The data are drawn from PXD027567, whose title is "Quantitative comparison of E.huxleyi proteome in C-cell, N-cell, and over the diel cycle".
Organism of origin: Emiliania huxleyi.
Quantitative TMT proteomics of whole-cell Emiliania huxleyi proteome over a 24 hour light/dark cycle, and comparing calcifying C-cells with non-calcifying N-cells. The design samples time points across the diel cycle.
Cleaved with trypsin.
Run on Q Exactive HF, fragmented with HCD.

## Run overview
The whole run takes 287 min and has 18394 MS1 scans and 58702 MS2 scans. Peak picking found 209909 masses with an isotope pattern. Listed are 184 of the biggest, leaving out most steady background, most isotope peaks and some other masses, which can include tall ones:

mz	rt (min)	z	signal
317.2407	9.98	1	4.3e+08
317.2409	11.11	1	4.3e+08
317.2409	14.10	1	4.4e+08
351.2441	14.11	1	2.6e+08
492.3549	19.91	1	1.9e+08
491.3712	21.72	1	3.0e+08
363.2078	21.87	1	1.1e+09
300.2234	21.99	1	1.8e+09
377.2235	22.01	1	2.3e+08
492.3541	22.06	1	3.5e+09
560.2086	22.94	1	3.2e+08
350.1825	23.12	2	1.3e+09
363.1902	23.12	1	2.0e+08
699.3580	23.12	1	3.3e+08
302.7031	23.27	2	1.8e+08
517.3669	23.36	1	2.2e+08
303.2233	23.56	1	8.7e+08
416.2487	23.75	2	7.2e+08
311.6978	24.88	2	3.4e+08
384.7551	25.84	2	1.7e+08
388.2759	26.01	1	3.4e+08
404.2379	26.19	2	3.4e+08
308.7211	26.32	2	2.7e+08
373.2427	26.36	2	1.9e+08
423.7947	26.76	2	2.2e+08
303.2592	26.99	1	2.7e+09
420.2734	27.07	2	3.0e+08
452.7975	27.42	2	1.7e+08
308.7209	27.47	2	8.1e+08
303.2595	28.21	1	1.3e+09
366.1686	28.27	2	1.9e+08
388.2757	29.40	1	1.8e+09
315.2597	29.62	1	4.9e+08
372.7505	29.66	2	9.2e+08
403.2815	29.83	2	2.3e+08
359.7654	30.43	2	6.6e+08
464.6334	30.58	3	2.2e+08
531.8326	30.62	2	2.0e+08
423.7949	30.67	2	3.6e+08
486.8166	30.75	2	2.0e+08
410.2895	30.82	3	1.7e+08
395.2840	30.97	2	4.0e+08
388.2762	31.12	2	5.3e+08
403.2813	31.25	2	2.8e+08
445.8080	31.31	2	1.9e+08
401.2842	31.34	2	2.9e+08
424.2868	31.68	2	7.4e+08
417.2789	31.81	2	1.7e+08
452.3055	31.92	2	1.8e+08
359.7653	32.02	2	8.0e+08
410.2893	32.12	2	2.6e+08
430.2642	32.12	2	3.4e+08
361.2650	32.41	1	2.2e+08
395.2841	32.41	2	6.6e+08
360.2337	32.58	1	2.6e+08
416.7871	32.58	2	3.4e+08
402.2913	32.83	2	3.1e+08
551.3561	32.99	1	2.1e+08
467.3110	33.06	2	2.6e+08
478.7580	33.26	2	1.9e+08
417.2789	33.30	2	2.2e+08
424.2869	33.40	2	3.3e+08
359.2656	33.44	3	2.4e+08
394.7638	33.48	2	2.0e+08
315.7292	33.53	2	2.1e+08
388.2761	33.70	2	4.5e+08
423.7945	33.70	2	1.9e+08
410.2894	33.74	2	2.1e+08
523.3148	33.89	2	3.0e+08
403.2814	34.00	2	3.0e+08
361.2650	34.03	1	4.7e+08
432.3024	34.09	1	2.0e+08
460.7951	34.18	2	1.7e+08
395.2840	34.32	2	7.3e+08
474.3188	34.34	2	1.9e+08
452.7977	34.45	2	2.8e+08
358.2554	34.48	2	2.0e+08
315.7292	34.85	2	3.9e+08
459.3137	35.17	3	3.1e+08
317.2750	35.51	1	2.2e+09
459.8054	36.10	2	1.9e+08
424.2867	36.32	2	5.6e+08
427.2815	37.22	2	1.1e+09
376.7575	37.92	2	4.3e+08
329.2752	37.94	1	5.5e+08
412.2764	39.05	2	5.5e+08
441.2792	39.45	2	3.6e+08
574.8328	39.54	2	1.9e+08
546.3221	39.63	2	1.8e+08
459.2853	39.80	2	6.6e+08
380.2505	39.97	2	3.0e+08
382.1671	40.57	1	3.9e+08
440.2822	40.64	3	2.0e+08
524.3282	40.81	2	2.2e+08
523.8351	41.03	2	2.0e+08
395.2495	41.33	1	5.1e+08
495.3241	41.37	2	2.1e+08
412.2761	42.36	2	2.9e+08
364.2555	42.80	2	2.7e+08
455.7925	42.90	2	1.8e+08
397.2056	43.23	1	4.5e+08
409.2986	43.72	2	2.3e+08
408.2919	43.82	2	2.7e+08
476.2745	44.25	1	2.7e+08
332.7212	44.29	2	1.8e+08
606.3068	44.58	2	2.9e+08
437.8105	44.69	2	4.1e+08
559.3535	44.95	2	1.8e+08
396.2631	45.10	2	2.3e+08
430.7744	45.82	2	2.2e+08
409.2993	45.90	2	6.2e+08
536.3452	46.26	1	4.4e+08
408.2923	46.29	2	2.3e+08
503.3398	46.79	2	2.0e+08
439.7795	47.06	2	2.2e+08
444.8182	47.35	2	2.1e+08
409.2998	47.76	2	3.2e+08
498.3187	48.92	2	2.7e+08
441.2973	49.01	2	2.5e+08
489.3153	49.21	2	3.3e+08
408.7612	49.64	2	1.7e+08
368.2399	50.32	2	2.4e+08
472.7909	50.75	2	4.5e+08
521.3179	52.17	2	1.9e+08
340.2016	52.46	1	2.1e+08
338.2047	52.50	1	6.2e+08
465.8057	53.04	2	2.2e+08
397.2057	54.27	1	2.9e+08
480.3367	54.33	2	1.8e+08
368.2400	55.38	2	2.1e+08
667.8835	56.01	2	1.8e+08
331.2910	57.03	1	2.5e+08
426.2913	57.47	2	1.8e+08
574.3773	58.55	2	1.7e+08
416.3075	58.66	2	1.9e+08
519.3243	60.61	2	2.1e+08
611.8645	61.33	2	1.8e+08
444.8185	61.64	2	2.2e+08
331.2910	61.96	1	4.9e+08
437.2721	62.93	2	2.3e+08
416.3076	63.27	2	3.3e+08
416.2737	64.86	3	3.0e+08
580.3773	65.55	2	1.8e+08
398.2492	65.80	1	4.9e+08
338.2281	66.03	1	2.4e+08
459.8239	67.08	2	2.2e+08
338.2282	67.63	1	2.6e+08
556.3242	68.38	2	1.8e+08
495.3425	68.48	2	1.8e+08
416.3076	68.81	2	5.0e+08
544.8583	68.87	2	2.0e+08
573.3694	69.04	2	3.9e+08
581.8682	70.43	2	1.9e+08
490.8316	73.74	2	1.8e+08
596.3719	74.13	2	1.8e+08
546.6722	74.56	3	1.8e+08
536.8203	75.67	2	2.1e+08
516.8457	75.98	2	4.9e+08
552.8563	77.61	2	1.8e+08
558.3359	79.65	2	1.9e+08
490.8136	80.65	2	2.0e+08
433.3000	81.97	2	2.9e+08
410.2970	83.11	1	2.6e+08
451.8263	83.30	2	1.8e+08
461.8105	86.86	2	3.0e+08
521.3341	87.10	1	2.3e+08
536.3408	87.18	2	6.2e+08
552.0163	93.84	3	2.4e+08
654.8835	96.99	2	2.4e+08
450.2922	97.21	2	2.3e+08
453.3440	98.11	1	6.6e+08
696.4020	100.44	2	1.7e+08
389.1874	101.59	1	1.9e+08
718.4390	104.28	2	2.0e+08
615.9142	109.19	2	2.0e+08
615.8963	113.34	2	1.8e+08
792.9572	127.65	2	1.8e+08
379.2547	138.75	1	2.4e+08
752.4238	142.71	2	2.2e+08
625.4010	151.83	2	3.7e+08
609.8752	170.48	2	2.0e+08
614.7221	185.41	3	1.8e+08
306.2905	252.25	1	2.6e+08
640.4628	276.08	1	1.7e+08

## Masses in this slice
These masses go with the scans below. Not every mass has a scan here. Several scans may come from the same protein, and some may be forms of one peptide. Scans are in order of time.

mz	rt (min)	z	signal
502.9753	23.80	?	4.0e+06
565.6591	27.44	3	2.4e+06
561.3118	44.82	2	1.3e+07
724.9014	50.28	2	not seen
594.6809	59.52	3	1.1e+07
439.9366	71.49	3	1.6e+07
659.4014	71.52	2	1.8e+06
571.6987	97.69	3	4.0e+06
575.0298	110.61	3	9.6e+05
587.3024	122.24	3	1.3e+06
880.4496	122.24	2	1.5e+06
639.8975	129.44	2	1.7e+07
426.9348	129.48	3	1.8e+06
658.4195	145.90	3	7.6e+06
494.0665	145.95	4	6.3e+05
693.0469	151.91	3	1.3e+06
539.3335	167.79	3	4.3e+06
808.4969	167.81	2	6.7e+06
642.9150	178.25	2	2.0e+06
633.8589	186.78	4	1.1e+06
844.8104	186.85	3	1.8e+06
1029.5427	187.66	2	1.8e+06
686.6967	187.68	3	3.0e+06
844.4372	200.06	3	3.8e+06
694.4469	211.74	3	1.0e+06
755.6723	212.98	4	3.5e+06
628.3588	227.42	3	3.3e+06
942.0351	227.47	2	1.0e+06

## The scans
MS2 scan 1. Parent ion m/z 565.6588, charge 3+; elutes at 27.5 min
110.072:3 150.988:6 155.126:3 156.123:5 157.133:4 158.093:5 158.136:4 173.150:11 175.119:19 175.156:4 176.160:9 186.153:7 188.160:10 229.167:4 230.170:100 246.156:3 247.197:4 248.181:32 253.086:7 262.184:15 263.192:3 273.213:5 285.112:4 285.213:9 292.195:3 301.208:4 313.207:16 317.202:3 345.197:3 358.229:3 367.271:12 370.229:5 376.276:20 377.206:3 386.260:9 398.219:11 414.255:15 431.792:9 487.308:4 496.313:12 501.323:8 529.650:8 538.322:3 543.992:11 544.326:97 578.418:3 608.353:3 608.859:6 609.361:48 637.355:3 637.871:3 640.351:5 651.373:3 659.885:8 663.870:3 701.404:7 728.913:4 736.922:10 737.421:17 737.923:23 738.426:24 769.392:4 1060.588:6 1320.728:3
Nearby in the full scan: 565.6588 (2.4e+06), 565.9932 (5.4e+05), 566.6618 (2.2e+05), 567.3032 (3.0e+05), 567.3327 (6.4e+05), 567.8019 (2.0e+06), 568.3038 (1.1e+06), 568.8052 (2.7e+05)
Interpreted peaks: intact tag (230.170), precursor-64^3 (544.326), y6^2 (609.361), y1 (376.276), b2-64 (414.255), y4^2 (496.313), y2^2 (367.271), y3^2 (431.792), y7^2 (659.885), b4-64 (640.351), y4-18^2 (487.308), b5-64 (769.392), b1 (377.206), y7-17^2 (651.373)
Suggested sequence: [+229.1629]-M[+15.9949]TPEEEK[+229.1629]K[+229.1629]
Estimated probability: 0.99
Also possible: -
From: ABC transporter domain-containing protein (EHUX00137_LOCUS14760, A0A7S3W9T2)

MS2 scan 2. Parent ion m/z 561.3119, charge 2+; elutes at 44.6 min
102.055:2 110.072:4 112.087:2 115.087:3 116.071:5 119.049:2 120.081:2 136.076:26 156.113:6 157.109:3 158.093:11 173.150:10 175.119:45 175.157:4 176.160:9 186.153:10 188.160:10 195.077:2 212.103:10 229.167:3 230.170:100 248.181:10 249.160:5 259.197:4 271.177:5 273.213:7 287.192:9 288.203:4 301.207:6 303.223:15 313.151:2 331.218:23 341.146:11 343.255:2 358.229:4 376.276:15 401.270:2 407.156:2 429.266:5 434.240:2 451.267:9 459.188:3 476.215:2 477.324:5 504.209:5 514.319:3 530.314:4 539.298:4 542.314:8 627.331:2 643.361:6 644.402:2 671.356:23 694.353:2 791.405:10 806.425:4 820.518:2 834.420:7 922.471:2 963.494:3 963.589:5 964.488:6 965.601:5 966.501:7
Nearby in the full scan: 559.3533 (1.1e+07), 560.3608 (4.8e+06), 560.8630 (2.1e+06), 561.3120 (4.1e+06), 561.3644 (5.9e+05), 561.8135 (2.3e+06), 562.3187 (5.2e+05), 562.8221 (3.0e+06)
Interpreted peaks: intact tag (230.170), y1 (175.119), immonium Y (136.076), b1 (331.218), b4 (671.356), a1 (303.223), y1-17 (158.093), int PNE (341.146), y6 (791.405), y3 (451.267), b3 (542.314), b5 (834.420), a4 (643.361), int PNEY (504.209), y2-17 (271.177), y2 (288.203), a5 (806.425), a3 (514.319), y1-18 (157.109), immonium R-17 (112.087), immonium E (102.055), int NEY (407.156), y3-17 (434.240), y5 (694.353)
Suggested sequence: [+229.1629]-TPNEYIR
Estimated probability: 0.99
Also possible: -
From: ABC transporter domain-containing protein (EHUX00137_LOCUS14760, A0A7S3W9T2)

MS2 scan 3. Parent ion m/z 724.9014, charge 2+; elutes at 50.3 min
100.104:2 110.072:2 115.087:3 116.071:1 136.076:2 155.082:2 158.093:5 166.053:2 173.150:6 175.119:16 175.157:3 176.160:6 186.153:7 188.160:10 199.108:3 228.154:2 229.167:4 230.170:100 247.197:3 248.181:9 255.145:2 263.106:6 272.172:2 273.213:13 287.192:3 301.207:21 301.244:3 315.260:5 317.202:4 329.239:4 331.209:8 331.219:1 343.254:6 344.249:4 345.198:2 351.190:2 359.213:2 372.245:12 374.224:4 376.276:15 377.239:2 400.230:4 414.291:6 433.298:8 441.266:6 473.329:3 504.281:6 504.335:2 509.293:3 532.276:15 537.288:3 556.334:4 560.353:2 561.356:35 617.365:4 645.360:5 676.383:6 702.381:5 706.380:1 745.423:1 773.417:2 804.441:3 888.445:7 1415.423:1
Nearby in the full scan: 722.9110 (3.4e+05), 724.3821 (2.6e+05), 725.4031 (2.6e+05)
Interpreted peaks: intact tag (230.170), y4 (561.356), b1 (301.207), b3 (532.276), y1 (376.276), a1 (273.213), b2 (372.245), y2 (433.298), b7 (888.445), y5 (676.383), a3 (504.281), b5 (702.381), b4 (645.360), a2 (344.249), a4 (617.365), y7 (804.441), y3 (504.335), b6 (773.417), a6 (745.423)
Suggested sequence: [+229.1629]-AAC[+57.0215]IGAN[+0.9840]GAGK[+229.1629]
Estimated probability: 0.99
Also possible: -
From: ABC transporter domain-containing protein (EHUX00137_LOCUS14760, A0A7S3W9T2)

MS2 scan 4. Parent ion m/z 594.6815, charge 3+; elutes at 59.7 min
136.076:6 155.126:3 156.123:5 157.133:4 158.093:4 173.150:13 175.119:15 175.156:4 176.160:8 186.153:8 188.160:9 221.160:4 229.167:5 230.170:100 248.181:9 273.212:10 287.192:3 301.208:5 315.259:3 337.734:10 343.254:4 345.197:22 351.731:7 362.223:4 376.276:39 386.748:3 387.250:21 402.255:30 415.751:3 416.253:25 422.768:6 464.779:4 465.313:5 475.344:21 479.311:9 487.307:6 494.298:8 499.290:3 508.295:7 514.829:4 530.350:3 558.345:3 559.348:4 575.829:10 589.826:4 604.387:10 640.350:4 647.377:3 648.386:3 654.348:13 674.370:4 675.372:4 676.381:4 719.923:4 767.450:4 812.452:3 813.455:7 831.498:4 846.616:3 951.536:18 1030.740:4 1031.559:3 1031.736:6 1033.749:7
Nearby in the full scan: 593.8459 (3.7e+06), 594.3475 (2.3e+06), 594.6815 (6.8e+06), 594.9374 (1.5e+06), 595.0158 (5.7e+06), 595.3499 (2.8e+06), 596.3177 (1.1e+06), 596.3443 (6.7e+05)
Interpreted peaks: intact tag (230.170), y1 (376.276), b3^2 (416.253), b1 (345.197), y2 (475.344), y6 (951.536), b7^2 (654.348), y3 (604.387), b5^2 (508.295), b2^2 (351.731), immonium Y (136.076), b4^2 (464.779), y4 (767.450), b3 (831.498), b6^2 (589.826), b5-18^2 (499.290)
Suggested sequence: [+229.1629]-DK[+229.1629]EPSYEVK[+229.1629]
Estimated probability: 0.99
Also possible: -
From: ABC transporter domain-containing protein (EHUX00137_LOCUS14760, A0A7S3W9T2)

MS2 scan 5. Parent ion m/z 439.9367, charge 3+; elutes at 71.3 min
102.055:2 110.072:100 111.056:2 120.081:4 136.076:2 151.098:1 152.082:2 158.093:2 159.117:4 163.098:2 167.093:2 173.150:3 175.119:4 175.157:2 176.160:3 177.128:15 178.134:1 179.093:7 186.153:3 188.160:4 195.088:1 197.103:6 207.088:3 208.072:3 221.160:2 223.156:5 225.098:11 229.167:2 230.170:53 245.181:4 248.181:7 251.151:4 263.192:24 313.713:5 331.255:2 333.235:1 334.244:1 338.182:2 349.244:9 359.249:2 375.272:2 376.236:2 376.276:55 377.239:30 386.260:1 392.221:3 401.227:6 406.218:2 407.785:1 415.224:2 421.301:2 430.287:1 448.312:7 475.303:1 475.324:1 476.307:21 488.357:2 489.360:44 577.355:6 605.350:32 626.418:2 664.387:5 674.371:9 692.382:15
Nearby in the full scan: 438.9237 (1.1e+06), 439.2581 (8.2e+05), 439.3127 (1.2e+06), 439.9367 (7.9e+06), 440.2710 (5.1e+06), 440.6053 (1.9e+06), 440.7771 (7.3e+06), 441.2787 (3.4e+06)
Interpreted peaks: immonium H (110.072), y1 (376.276), intact tag (230.170), y2 (489.360), b3 (605.350), b1 (377.239), b2 (476.307), b4 (692.382), int SH (225.098), b4-18 (674.371), a1 (349.244), a2 (448.312), a3 (577.355), int SH-28 (197.103), y3^2 (313.713), a4 (664.387), int HL-28 (223.156), y2^2 (245.181), int HL (251.151), immonium F (120.081), int SH-18 (207.088), y1-17 (359.249), immonium E (102.055), b5^2 (415.224), int SHL (338.182), y3 (626.418), b5-18^2 (406.218)
Suggested sequence: [+229.1629]-FVESHLK[+229.1629]
Estimated probability: 0.99
Also possible: -
From: ABC transporter domain-containing protein (EHUX00137_LOCUS14760, A0A7S3W9T2)

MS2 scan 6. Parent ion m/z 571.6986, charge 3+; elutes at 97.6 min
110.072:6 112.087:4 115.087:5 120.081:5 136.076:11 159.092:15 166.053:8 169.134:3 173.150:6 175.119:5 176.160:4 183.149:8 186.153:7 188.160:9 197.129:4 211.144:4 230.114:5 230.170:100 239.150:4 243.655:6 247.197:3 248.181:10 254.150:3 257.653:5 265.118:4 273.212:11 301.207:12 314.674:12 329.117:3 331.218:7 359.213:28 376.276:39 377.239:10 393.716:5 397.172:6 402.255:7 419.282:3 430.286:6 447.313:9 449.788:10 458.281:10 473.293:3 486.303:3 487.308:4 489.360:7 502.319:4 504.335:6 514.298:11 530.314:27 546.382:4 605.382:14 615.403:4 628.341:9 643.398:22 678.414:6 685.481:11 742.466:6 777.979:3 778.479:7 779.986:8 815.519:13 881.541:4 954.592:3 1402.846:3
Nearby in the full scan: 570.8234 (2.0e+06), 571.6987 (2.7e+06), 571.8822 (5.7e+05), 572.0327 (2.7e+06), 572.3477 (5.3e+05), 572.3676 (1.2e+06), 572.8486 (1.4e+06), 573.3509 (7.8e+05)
Interpreted peaks: intact tag (230.170), y1 (376.276), b3 (530.314), b4 (643.398), y3 (605.382), y5 (815.519), b1 (301.207), a1 (273.212), b6^2 (449.788), b2 (402.255), b5 (742.466), y2 (504.335), a4 (615.403), b6-17 (881.541), y2-17 (487.308), immonium R-17 (112.087), a3 (502.319), y6-17 (954.592)
Suggested sequence: [+229.1629]-ATQLVRPLTQK[+229.1629]
Estimated probability: 0.99
Also possible: -
From: ABC transporter domain-containing protein (EHUX00137_LOCUS14760, A0A7S3W9T2)

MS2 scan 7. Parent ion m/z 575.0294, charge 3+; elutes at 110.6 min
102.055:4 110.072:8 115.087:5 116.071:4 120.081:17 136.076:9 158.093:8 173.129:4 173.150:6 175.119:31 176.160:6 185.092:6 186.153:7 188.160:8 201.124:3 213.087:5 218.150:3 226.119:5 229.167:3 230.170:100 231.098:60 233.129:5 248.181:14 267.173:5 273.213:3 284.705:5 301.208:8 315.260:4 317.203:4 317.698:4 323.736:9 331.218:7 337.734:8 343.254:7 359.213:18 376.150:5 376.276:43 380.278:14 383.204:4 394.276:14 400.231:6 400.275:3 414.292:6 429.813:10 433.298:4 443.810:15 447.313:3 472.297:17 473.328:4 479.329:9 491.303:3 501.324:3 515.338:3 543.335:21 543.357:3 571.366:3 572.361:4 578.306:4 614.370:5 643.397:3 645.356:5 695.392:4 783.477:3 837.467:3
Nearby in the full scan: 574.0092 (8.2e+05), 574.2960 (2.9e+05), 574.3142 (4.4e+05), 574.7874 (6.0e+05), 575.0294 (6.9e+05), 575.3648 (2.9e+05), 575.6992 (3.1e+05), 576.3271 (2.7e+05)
Interpreted peaks: intact tag (230.170), y1 (376.276), immonium F (120.081), b4^2 (443.810), b3^2 (394.276), b5^2 (479.329), b2^2 (337.734), b1 (317.203), y4 (695.392), y2 (491.303), y6 (837.467), b7^2 (543.357)
Suggested sequence: [+229.1629]-SK[+229.1629]LVAAGFDK[+229.1629]
Estimated probability: 0.99
Also possible: -
From: ABC transporter domain-containing protein (EHUX00137_LOCUS14760, A0A7S3W9T2)

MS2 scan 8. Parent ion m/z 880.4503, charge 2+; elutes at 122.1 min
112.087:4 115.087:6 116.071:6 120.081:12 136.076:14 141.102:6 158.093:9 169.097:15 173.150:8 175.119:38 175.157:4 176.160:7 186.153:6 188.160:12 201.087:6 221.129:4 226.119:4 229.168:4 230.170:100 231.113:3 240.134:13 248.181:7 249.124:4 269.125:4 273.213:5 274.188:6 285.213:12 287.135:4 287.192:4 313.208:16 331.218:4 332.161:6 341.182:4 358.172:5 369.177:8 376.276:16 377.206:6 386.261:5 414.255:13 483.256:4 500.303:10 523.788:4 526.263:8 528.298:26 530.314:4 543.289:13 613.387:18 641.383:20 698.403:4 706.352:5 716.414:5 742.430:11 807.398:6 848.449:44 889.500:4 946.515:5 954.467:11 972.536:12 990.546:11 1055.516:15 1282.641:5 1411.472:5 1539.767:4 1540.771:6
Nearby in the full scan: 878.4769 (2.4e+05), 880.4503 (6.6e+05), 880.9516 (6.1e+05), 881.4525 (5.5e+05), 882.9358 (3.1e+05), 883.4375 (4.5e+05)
Interpreted peaks: intact tag (230.170), precursor-64^2 (848.449), y1 (175.119), b3-64 (528.298), b4-64 (641.383), y9 (1055.516), immonium Y (136.076), y5 (543.289), b2-64 (414.255), int PAA (240.134), immonium F (120.081), b7-64 (990.546), y8 (954.467), b5-64 (742.430), y1-17 (158.093), y5-17 (526.263), int PAAE (369.177), int YPA (332.161), b1 (377.206), y7 (807.398), y11 (1282.641), y6 (706.352), y3-17 (358.172), b6-64 (889.500), y2-17 (287.135), immonium R-17 (112.087)
Suggested sequence: [+229.1629]-M[+15.9949]TNITFTYPAAER
Estimated probability: 0.99
Also possible: -
From: ABC transporter domain-containing protein (EHUX00137_LOCUS14760, A0A7S3W9T2)

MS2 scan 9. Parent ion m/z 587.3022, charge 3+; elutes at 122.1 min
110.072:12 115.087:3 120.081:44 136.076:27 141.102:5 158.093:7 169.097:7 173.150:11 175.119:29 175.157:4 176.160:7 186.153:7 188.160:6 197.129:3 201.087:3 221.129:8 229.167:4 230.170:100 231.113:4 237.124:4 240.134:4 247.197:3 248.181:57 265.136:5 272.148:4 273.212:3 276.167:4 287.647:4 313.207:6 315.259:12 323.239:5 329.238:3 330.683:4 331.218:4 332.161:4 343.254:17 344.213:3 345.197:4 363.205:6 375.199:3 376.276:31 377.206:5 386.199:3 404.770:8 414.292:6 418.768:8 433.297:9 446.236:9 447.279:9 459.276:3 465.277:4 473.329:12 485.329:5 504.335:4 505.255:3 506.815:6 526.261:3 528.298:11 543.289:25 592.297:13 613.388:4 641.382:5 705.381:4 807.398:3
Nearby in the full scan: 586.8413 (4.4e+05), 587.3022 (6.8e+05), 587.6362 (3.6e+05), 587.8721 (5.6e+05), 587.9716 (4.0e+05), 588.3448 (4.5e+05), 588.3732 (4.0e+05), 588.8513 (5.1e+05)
The same neutral mass as scan 8, at another charge and at about the same time. Shared peaks include that scan's b1, y1, y5 and y7.
Interpreted peaks: intact tag (230.170), immonium F (120.081), y1 (175.119), immonium Y (136.076), y5 (543.289), b3 (592.297), b3-64 (528.298), y4 (446.236), y1-17 (158.093), b1 (377.206), b4-64 (641.382), b4 (705.381), int PAA (240.134), y5^2 (272.148), int YPA (332.161), y3 (375.199), y7 (807.398), y5-17 (526.261)
Suggested sequence: [+229.1629]-M[+15.9949]TNITFTYPAAER
Estimated probability: 0.99
Also possible: -
From: ABC transporter domain-containing protein (EHUX00137_LOCUS14760, A0A7S3W9T2)

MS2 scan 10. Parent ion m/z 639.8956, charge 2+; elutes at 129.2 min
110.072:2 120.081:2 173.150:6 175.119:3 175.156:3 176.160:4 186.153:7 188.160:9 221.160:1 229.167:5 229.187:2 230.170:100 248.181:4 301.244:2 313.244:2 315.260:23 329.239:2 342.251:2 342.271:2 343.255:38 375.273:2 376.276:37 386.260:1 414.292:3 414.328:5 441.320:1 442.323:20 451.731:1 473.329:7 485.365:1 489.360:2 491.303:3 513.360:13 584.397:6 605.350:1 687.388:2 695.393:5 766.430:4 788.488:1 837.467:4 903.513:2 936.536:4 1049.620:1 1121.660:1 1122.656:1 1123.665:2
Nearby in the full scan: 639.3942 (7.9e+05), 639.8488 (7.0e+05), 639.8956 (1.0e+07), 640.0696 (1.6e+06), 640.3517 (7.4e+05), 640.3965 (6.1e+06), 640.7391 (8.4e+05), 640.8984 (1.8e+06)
Compared with scan 7, the neutral mass is about 444.29 Da lighter. Shared peaks include that scan's y1, y2, y4 and y6.
Interpreted peaks: intact tag (230.170), b1 (343.255), y1 (376.276), a1 (315.260), b2 (442.323), b3 (513.360), b4 (584.397), a2 (414.328), y4 (695.393), y6 (837.467), y5 (766.430), y7 (936.536), y2 (491.303), b7 (903.513), immonium F (120.081), b6 (788.488), a3 (485.365)
Suggested sequence: [+229.1629]-LVAAGFDK[+229.1629]
Estimated probability: 0.99
Also possible: -
From: ABC transporter domain-containing protein (EHUX00137_LOCUS14760, A0A7S3W9T2)

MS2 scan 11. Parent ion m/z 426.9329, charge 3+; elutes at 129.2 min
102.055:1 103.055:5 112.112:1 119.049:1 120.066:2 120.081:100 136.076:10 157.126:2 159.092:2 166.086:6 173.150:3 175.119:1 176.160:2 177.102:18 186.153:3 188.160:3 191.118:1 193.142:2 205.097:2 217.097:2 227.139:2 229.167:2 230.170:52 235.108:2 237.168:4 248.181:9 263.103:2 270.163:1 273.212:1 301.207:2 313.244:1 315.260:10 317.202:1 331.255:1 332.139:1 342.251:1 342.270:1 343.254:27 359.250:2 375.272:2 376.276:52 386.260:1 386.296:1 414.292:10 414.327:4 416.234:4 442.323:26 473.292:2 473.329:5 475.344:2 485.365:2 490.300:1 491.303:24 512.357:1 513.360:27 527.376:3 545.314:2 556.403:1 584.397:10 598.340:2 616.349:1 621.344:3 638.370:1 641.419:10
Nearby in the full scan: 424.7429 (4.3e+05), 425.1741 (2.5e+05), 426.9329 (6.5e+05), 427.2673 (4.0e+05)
The same neutral mass as scan 10, in a different charge state and at about the same time. The peaks in common include scan 10's b1, b2, b3, b4, y1 and y2.
Interpreted peaks: immonium F (120.081), y1 (376.276), intact tag (230.170), b3 (513.360), b1 (343.254), b2 (442.323), y2 (491.303), int GF-28 (177.102), a1 (315.260), b5 (641.419), b4 (584.397), a2 (414.327), y3-17 (621.344), a3 (485.365), int FD (263.103), y1-17 (359.250), int GF (205.097), y2-18 (473.292), int FD-28 (235.108), a4 (556.403), y3 (638.370)
Suggested sequence: [+229.1629]-LVAAGFDK[+229.1629]
Estimated probability: 0.99
Also possible: -
From: ABC transporter domain-containing protein (EHUX00137_LOCUS14760, A0A7S3W9T2)

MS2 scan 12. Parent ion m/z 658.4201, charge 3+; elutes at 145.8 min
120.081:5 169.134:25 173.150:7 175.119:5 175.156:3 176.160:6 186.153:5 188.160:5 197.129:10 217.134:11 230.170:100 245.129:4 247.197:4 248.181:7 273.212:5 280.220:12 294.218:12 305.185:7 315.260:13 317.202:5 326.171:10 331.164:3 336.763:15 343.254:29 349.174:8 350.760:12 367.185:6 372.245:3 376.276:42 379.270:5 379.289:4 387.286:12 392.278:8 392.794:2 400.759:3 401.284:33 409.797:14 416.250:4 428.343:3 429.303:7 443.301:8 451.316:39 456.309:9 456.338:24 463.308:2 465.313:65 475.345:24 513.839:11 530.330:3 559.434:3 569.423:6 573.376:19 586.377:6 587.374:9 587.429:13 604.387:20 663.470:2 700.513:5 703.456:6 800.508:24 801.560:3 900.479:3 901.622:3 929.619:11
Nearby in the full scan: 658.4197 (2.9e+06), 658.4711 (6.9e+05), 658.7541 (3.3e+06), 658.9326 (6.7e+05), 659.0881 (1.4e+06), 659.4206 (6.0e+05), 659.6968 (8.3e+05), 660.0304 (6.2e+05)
Interpreted peaks: intact tag (230.170), b4^2 (465.313), y1 (376.276), b3^2 (401.284), int PV-28 (169.134), y5 (800.508), y2 (475.345), y3 (604.387), b1 (587.429), b2^2 (350.760), b1^2 (294.218), b4 (929.619), int PF-28 (217.134), b5^2 (513.839), int PVE (326.171), int PV (197.129), b4-18^2 (456.309), b6^2 (587.374), b3-18^2 (392.278), y4 (703.456), y3-18 (586.377), immonium F (120.081), b2 (700.513), int PF (245.129), b3 (801.560), a4 (901.622), a1 (559.434), y5^2 (400.759)
Suggested sequence: [+229.1629]-K[+229.1629]ITQPFPVEVK[+229.1629]
Estimated probability: 0.99
Also possible: -
From: ABC transporter domain-containing protein (EHUX00137_LOCUS14760, A0A7S3W9T2)

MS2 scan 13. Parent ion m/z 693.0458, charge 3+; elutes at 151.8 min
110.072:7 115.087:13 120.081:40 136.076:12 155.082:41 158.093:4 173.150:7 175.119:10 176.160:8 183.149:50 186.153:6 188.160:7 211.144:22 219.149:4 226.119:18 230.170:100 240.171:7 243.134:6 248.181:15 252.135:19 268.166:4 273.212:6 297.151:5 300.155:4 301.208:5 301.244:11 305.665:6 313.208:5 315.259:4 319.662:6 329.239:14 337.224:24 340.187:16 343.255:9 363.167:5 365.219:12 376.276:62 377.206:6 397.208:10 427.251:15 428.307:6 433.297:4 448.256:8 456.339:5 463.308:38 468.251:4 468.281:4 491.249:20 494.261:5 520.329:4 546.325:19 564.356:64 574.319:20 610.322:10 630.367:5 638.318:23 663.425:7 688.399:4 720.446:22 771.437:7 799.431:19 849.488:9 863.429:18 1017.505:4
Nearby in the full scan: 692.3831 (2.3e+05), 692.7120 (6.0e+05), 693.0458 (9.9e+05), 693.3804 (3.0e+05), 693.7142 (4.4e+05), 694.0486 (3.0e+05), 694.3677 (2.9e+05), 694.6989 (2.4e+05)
Interpreted peaks: intact tag (230.170), y3 (564.356), y1 (376.276), immonium F (120.081), y2 (463.308), b3 (638.318), y5 (720.446), b2 (491.249), b3-64 (574.319), b5-64 (799.431), int PGP (252.135), b5 (863.429), int PLE (340.187), b2-64 (427.251), int PGPL (365.219), int GPLE (397.208), a3 (610.322), y6 (849.488), y4 (663.425), b1 (377.206), int PGPLE (494.261), int GPL (268.166), b7 (1017.505), int LEG (300.155)
Suggested sequence: [+229.1629]-M[+15.9949]NFPQPGPLEGVTSK[+229.1629] as its M+1 isotope
Estimated probability: 0.99
Also possible: -
From: ABC transporter domain-containing protein (EHUX00137_LOCUS14760, A0A7S3W9T2)

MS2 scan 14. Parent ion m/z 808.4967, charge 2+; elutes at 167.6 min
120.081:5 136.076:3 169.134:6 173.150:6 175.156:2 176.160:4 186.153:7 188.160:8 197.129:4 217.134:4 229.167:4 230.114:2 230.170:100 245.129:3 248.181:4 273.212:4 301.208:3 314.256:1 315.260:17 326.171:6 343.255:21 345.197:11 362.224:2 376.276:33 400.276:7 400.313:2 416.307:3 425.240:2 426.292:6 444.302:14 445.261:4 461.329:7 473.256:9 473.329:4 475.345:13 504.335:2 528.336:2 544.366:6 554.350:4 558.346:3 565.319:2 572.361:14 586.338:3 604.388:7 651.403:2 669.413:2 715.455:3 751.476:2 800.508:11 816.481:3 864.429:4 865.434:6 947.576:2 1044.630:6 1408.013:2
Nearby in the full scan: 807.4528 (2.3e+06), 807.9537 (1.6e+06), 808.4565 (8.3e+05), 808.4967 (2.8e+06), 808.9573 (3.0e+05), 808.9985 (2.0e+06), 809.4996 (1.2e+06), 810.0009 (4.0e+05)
Against scan 12, this peptide measures about 357.26 Da lighter. Recurring here: that scan's y1, y2, y3 and y5. Moved by the same mass: scan 12's b2 to 343.255 (b1 here), b3 to 444.302 (b2 here), b4 to 572.361 (b3 here).
Interpreted peaks: intact tag (230.170), y1 (376.276), b1 (343.255), a1 (315.260), b3 (572.361), b2 (444.302), y2 (475.345), y5 (800.508), y3 (604.388), y7 (1044.630), a3 (544.366), int PVE (326.171), int PV-28 (169.134), b2-18 (426.292), immonium F (120.081), int PV (197.129), int PF-28 (217.134), b3-18 (554.350), int PF (245.129), a2 (416.307), b5 (816.481), int TQ (230.114), b4-18 (651.403), b4 (669.413), int PVEV (425.240), y6 (947.576)
Suggested sequence: [+229.1629]-ITQPFPVEVK[+229.1629]
Estimated probability: 0.99
Also possible: -
From: ABC transporter domain-containing protein (EHUX00137_LOCUS14760, A0A7S3W9T2)

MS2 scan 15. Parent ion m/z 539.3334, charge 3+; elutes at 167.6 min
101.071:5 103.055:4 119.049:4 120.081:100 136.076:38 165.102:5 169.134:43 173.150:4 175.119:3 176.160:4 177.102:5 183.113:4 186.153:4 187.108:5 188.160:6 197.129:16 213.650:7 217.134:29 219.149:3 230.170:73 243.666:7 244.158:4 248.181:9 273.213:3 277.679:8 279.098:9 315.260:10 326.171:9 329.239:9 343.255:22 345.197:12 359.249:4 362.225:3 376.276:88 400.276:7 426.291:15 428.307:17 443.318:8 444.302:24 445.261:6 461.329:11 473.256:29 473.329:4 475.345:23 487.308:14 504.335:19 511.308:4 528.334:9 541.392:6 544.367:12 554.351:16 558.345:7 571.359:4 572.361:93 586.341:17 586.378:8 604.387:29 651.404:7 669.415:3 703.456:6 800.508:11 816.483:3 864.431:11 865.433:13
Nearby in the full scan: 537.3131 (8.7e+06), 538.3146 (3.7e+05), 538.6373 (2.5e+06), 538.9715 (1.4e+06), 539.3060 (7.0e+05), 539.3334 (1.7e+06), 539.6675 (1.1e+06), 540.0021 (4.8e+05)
Same neutral mass as scan 14, at another charge and at about the same time. Recurring here: scan 14's b2, b3, b4, b5, y1, y2, y3 and y5.
Interpreted peaks: immonium F (120.081), b3 (572.361), y1 (376.276), intact tag (230.170), int PV-28 (169.134), y3 (604.387), b2 (444.302), y2 (475.345), b1 (343.255), b3-18 (554.351), int PV (197.129), b2-18 (426.291), a3 (544.367), y5 (800.508), a1 (315.260), int PVE (326.171), y3-18 (586.378), b4-18 (651.404), y4 (703.456), immonium Q (101.071), y1-17 (359.249), b5 (816.483), b4 (669.415)
Suggested sequence: [+229.1629]-ITQPFPVEVK[+229.1629]
Estimated probability: 0.99
Also possible: -
From: ABC transporter domain-containing protein (EHUX00137_LOCUS14760, A0A7S3W9T2)

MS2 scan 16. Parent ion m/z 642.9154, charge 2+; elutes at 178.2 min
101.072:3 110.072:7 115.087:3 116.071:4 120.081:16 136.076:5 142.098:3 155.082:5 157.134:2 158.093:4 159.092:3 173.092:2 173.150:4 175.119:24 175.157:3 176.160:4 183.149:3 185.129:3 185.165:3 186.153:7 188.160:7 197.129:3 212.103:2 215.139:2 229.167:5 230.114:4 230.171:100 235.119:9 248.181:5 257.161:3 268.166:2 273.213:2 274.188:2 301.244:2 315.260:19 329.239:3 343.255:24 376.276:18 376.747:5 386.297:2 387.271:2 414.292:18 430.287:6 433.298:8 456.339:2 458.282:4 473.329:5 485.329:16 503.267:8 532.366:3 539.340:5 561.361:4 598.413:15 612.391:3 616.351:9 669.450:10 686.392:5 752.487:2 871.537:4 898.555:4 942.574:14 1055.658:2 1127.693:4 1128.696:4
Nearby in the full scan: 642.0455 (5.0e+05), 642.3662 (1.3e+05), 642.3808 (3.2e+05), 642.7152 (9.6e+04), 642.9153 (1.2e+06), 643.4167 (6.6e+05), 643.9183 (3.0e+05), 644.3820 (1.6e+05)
Interpreted peaks: intact tag (230.171), b1 (343.255), y1 (175.119), a1 (315.260), b2 (414.292), b3 (485.329), b4 (598.413), y9 (942.574), b5 (669.450), y8 (871.537), b7 (898.555), y1-17 (158.093), y2-17 (257.161), immonium Q (101.072), y2 (274.188), y3 (387.271), b6-18 (752.487), a2 (386.297)
Suggested sequence: [+229.1629]-IAALATQLVR
Estimated probability: 0.99
Also possible: -
From: ABC transporter domain-containing protein (EHUX00137_LOCUS14760, A0A7S3W9T2)

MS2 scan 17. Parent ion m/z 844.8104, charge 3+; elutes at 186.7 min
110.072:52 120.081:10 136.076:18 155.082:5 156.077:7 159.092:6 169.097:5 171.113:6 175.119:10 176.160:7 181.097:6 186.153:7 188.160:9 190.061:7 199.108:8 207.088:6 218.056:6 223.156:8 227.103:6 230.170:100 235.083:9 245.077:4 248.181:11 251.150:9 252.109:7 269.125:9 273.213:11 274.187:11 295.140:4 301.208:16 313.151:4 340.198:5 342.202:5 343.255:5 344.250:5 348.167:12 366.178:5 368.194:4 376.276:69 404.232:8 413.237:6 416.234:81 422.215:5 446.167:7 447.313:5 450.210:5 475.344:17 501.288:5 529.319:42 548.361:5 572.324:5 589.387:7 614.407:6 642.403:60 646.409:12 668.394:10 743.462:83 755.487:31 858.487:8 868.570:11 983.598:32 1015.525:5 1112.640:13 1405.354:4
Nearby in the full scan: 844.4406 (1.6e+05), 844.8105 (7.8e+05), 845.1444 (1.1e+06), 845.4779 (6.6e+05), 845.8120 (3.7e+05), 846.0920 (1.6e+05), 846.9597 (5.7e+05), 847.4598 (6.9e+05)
Interpreted peaks: intact tag (230.170), y5 (743.462), b2 (416.234), y1 (376.276), b4 (642.403), immonium H (110.072), b3 (529.319), b7 (983.598), b5 (755.487), y2 (475.344), b1 (301.208), b8 (1112.640), y4 (646.409), b6 (868.570), a1 (273.213), int PGN (269.125), int HL (251.150), int PT (199.108), y6 (858.487), int HL-28 (223.156), int NH (252.109), y3 (589.387), int PT-18 (181.097), int PT-28 (171.113), a4 (614.407), int EP (227.103), int PTNH (450.210), int HLD (366.178), int DIL (342.202), int PG (155.082), int PTN-18 (295.140), int PTN (313.151), int PGNV (368.194), int DE (245.077)
Suggested sequence: [+229.1629]-ADILLLDEPTNHLDPGNVK[+229.1629]
Estimated probability: 0.99
Also possible: -
From: ABC transporter domain-containing protein (EHUX00137_LOCUS14760, A0A7S3W9T2)

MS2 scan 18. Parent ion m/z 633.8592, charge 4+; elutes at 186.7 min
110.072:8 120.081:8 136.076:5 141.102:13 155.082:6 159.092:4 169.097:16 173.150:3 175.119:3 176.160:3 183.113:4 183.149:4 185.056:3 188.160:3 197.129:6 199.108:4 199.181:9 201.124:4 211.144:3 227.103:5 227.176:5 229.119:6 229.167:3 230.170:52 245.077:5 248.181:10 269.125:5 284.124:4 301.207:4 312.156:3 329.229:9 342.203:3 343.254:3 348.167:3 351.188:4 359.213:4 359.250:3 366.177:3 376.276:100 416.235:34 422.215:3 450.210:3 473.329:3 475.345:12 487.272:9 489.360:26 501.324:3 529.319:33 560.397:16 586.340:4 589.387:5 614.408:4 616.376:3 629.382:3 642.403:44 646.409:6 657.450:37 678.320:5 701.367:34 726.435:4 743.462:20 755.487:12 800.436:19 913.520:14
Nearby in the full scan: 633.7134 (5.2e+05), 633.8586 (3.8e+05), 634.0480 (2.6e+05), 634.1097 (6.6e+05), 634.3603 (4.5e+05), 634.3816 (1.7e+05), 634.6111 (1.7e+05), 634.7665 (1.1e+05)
Same neutral mass as scan 17, at another charge and at about the same time. Shared peaks include scan 17's b3, b4, b5, y1, y2, y3, y4 and y5.
Interpreted peaks: y1 (376.276), intact tag (230.170), b4 (642.403), b2 (416.235), b3 (529.319), y5 (743.462), b5 (755.487), y2 (475.345), int IL-28 (199.181), immonium H (110.072), int DI (229.119), int PG (155.082), y4 (646.409), int PGN (269.125), int IL (227.176), y3 (589.387), int EP (227.103), int DE (245.077), int PTNHLD (678.320), b1 (301.207), int PT (199.108), a4 (614.408), int DI-28 (201.124), y5-17 (726.435), int HLD (366.177), int PTNH (450.210), a3 (501.324), y1-17 (359.250), y4-17 (629.382), int DIL (342.203)
Suggested sequence: [+229.1629]-ADILLLDEPTNHLDPGNVK[+229.1629]
Estimated probability: 0.99
Also possible: -
From: ABC transporter domain-containing protein (EHUX00137_LOCUS14760, A0A7S3W9T2)

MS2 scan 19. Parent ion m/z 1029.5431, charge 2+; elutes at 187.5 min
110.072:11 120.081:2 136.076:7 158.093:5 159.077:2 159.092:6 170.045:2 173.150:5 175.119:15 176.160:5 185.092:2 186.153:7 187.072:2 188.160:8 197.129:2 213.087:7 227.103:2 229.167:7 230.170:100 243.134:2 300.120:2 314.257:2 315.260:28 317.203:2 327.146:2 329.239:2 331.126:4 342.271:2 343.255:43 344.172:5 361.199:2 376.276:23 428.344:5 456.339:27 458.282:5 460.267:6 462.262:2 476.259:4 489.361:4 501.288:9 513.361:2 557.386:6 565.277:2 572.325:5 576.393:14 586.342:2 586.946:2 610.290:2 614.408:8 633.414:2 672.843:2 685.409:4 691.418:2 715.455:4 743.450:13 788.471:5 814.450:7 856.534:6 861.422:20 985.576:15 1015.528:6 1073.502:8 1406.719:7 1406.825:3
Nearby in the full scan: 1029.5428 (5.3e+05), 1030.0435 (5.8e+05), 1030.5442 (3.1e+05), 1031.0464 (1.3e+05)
Interpreted peaks: intact tag (230.170), b1 (343.255), a1 (315.260), b2 (456.339), y8 (861.422), y1 (175.119), b7 (985.576), b5 (743.450), y10 (1073.502), b4 (614.408), int PD (213.087), b6 (856.534), b3 (557.386), immonium W (159.092), y3 (460.267), a2 (428.344), y2-17 (344.172), y1-17 (158.093), a5 (715.455), int DAGS (331.126), int GE (187.072), int TG (159.077), int EL (243.134), int PD-28 (185.092), y2 (361.199), int EP (227.103)
Suggested sequence: [+229.1629]-LLTGELEPDAGSGEVWR
Estimated probability: 0.99
Also possible: -
From: ABC transporter domain-containing protein (EHUX00137_LOCUS14760, A0A7S3W9T2)

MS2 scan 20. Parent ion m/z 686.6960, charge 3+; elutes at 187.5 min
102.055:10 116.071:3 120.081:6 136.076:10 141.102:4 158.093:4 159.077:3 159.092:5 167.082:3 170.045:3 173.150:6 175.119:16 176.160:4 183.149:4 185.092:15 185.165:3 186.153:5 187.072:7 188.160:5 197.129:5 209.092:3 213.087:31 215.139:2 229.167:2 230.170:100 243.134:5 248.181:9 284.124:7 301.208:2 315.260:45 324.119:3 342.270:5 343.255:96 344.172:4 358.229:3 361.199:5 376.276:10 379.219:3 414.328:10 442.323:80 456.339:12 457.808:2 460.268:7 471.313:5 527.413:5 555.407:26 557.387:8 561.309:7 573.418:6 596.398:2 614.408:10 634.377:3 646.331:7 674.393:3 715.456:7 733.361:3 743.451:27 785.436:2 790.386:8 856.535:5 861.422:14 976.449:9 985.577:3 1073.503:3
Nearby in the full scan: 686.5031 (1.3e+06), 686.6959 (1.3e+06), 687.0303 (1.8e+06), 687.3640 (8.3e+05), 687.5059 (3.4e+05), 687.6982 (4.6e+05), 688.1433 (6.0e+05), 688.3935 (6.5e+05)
Same neutral mass as scan 19, in a different charge state and at about the same time. Recurring here: that scan's b5, b6, b7, y1, y2, y3, y8 and y10.
Interpreted peaks: intact tag (230.170), b1 (343.255), a1 (315.260), b5 (743.451), y1 (175.119), y8 (861.422), b2 (456.339), b4 (614.408), immonium E (102.055), y9 (976.449), y7 (790.386), b3 (557.387), a5 (715.456), y5 (646.331), int PDA (284.124), y3 (460.268), b6 (856.535), y2 (361.199), immonium W (159.092), y2-17 (344.172), y1-17 (158.093), y10 (1073.503), y6 (733.361), b7 (985.577), b4-18 (596.398)
Suggested sequence: [+229.1629]-LLTGELEPDAGSGEVWR
Estimated probability: 0.99
Also possible: -
From: ABC transporter domain-containing protein (EHUX00137_LOCUS14760, A0A7S3W9T2)

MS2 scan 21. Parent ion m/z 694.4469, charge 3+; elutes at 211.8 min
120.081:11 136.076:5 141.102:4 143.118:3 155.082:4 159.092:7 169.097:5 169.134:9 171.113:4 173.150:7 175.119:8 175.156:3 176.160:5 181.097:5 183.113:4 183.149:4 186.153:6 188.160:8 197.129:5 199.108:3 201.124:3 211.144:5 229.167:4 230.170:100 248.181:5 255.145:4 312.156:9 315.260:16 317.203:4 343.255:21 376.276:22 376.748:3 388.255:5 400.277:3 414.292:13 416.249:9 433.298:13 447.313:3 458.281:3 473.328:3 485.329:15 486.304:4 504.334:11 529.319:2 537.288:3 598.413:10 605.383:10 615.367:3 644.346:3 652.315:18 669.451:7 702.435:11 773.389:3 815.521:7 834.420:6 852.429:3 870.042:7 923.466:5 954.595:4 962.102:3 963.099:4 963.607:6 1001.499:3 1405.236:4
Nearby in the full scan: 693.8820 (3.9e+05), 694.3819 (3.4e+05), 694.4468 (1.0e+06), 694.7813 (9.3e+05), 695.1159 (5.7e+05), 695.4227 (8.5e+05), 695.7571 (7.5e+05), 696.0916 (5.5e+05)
Against scan 6, this peptide measures about 368.24 Da heavier. Recurring here: that scan's y1, y2, y3 and y5. Moved by the same mass: scan 6's b1 to 669.451 (b5 here).
Interpreted peaks: intact tag (230.170), y1 (376.276), b1 (343.255), a1 (315.260), b3 (485.329), b2 (414.292), y2 (504.334), b4 (598.413), y3 (605.383), y5 (815.521), b5 (669.451), y14^2 (870.042), y6-17 (954.595)
Suggested sequence: [+229.1629]-IAALATQLVRPLTQK[+229.1629]
Estimated probability: 0.99
Also possible: -
From: ABC transporter domain-containing protein (EHUX00137_LOCUS14760, A0A7S3W9T2)

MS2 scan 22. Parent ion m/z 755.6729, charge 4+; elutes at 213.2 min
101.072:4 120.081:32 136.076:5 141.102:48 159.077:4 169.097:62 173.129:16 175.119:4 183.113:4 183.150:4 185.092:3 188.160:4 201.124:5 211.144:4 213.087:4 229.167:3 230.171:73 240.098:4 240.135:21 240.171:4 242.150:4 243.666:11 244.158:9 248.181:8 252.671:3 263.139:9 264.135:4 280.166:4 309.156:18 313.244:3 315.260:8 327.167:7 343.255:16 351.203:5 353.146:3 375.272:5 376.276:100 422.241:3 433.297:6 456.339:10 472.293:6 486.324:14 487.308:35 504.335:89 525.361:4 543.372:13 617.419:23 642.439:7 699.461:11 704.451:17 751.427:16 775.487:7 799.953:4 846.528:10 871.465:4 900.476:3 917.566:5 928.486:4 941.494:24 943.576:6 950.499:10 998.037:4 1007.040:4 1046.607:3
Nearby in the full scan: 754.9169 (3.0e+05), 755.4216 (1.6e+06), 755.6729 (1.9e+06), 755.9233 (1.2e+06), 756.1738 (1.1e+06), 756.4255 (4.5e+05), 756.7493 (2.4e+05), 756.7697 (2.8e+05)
Interpreted peaks: y1 (376.276), y2 (504.335), intact tag (230.171), int PA (169.097), int PA-28 (141.102), y2-17 (487.308), immonium F (120.081), y3 (617.419), int PAA (240.135), y4 (704.451), b1 (343.255), int LS-28 (173.129), y2-18 (486.324), b3 (543.372), b5 (699.461), b2 (456.339), b6 (846.528), y2-17^2 (244.158), a1 (315.260), y5 (775.487), b4 (642.439), int PAAS (327.167), y7 (943.576), y7^2 (472.293), b7 (917.566), int LS (201.124), b3-18 (525.361), int PD (213.087), int LP-28 (183.150), int LP (211.144), int GT (159.077), immonium Q (101.072), int LS-18 (183.113), int LQ (242.150), y16-17^2 (928.486), b8 (1046.607), y2^2 (252.671), int PD-28 (185.092)
Suggested sequence: [+229.1629]-LLSVGFAETDAM[+15.9949]LPDGTLPAASLQK[+229.1629]
Estimated probability: 0.85
Also possible: -
From: ABC transporter domain-containing protein (EHUX00137_LOCUS14760, A0A7S3W9T2)

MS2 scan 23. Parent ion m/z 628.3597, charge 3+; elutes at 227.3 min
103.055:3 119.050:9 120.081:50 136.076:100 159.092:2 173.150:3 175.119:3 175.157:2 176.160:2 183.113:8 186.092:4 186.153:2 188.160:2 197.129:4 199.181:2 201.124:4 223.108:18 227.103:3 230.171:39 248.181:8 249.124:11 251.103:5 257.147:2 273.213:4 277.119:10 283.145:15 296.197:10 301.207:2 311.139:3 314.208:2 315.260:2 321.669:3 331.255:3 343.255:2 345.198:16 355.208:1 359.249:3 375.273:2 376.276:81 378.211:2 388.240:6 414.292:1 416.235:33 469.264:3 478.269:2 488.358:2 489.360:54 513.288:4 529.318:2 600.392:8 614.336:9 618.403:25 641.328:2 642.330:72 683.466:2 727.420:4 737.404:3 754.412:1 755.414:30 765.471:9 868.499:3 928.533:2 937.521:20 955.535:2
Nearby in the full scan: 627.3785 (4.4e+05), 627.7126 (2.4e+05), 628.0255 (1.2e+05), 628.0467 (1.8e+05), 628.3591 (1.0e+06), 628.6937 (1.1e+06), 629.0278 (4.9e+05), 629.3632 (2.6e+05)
Interpreted peaks: immonium Y (136.076), y1 (376.276), b4 (642.330), y2 (489.360), immonium F (120.081), intact tag (230.171), b2 (416.235), b5 (755.414), y3 (618.403), b7-18 (937.521), int SY-28 (223.108), b1 (345.198), int YF-28 (283.145), int FE-28 (249.124), int FE (277.119), int LLS-18 (296.197), a4 (614.336), y4 (765.471), int LS-18 (183.113), y3-18 (600.392), a2 (388.240), int SY (251.103), int LS (201.124), b3 (513.288), a5 (727.420), int YF (311.139), b6 (868.499), y1-17 (359.249), int PE (227.103), b5-18 (737.404), b7 (955.535), int LLS (314.208), y5 (928.533)
Suggested sequence: [+229.1629]-DAPELLSYFELK[+229.1629]
Estimated probability: 0.99
Also possible: -
From: ABC transporter domain-containing protein (EHUX00137_LOCUS14760, A0A7S3W9T2)

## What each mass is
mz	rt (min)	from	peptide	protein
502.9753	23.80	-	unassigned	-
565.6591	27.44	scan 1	[+229.1629]-M[+15.9949]TPEEEK[+229.1629]K[+229.1629]	ABC transporter domain-containing protein (A0A7S3W9T2)
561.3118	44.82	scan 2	[+229.1629]-TPNEYIR	ABC transporter domain-containing protein (A0A7S3W9T2)
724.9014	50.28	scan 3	[+229.1629]-AAC[+57.0215]IGAN[+0.9840]GAGK[+229.1629]	ABC transporter domain-containing protein (A0A7S3W9T2)
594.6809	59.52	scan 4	[+229.1629]-DK[+229.1629]EPSYEVK[+229.1629]	ABC transporter domain-containing protein (A0A7S3W9T2)
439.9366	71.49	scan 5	[+229.1629]-FVESHLK[+229.1629]	ABC transporter domain-containing protein (A0A7S3W9T2)
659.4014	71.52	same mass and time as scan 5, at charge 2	[+229.1629]-FVESHLK[+229.1629]	ABC transporter domain-containing protein (A0A7S3W9T2)
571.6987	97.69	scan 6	[+229.1629]-ATQLVRPLTQK[+229.1629]	ABC transporter domain-containing protein (A0A7S3W9T2)
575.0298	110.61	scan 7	[+229.1629]-SK[+229.1629]LVAAGFDK[+229.1629]	ABC transporter domain-containing protein (A0A7S3W9T2)
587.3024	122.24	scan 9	[+229.1629]-M[+15.9949]TNITFTYPAAER	ABC transporter domain-containing protein (A0A7S3W9T2)
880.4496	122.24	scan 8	[+229.1629]-M[+15.9949]TNITFTYPAAER	ABC transporter domain-containing protein (A0A7S3W9T2)
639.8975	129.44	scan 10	[+229.1629]-LVAAGFDK[+229.1629]	ABC transporter domain-containing protein (A0A7S3W9T2)
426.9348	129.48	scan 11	[+229.1629]-LVAAGFDK[+229.1629]	ABC transporter domain-containing protein (A0A7S3W9T2)
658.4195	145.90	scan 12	[+229.1629]-K[+229.1629]ITQPFPVEVK[+229.1629]	ABC transporter domain-containing protein (A0A7S3W9T2)
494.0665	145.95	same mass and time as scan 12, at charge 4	[+229.1629]-K[+229.1629]ITQPFPVEVK[+229.1629]	ABC transporter domain-containing protein (A0A7S3W9T2)
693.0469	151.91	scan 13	[+229.1629]-M[+15.9949]NFPQPGPLEGVTSK[+229.1629] as its M+1 isotope	ABC transporter domain-containing protein (A0A7S3W9T2)
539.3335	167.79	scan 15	[+229.1629]-ITQPFPVEVK[+229.1629]	ABC transporter domain-containing protein (A0A7S3W9T2)
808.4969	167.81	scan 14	[+229.1629]-ITQPFPVEVK[+229.1629]	ABC transporter domain-containing protein (A0A7S3W9T2)
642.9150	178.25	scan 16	[+229.1629]-IAALATQLVR	ABC transporter domain-containing protein (A0A7S3W9T2)
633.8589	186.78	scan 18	[+229.1629]-ADILLLDEPTNHLDPGNVK[+229.1629]	ABC transporter domain-containing protein (A0A7S3W9T2)
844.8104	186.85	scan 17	[+229.1629]-ADILLLDEPTNHLDPGNVK[+229.1629]	ABC transporter domain-containing protein (A0A7S3W9T2)
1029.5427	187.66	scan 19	[+229.1629]-LLTGELEPDAGSGEVWR	ABC transporter domain-containing protein (A0A7S3W9T2)
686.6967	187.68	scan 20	[+229.1629]-LLTGELEPDAGSGEVWR	ABC transporter domain-containing protein (A0A7S3W9T2)
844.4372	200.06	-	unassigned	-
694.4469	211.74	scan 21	[+229.1629]-IAALATQLVRPLTQK[+229.1629]	ABC transporter domain-containing protein (A0A7S3W9T2)
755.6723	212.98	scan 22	[+229.1629]-LLSVGFAETDAM[+15.9949]LPDGTLPAASLQK[+229.1629]	ABC transporter domain-containing protein (A0A7S3W9T2)
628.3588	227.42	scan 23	[+229.1629]-DAPELLSYFELK[+229.1629]	ABC transporter domain-containing protein (A0A7S3W9T2)
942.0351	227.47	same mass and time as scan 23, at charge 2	[+229.1629]-DAPELLSYFELK[+229.1629]	ABC transporter domain-containing protein (A0A7S3W9T2)

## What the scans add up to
- Scans 1, 2, 3, 4, 5, 6, 7, 8, 9, 10, 11, 12, 13, 14, 15, 16, 17, 18, 19, 20, 21, 22 and 23: 18 peptides of ABC transporter domain-containing protein (EHUX00137_LOCUS14760, A0A7S3W9T2). These scans cover residues 544-568, 591-609, 662-673, 679-693, 700-712, 728-738, 744-760, 784-790, 809-826, 852-860, 872-881 and 890-911 of its 1012 residues.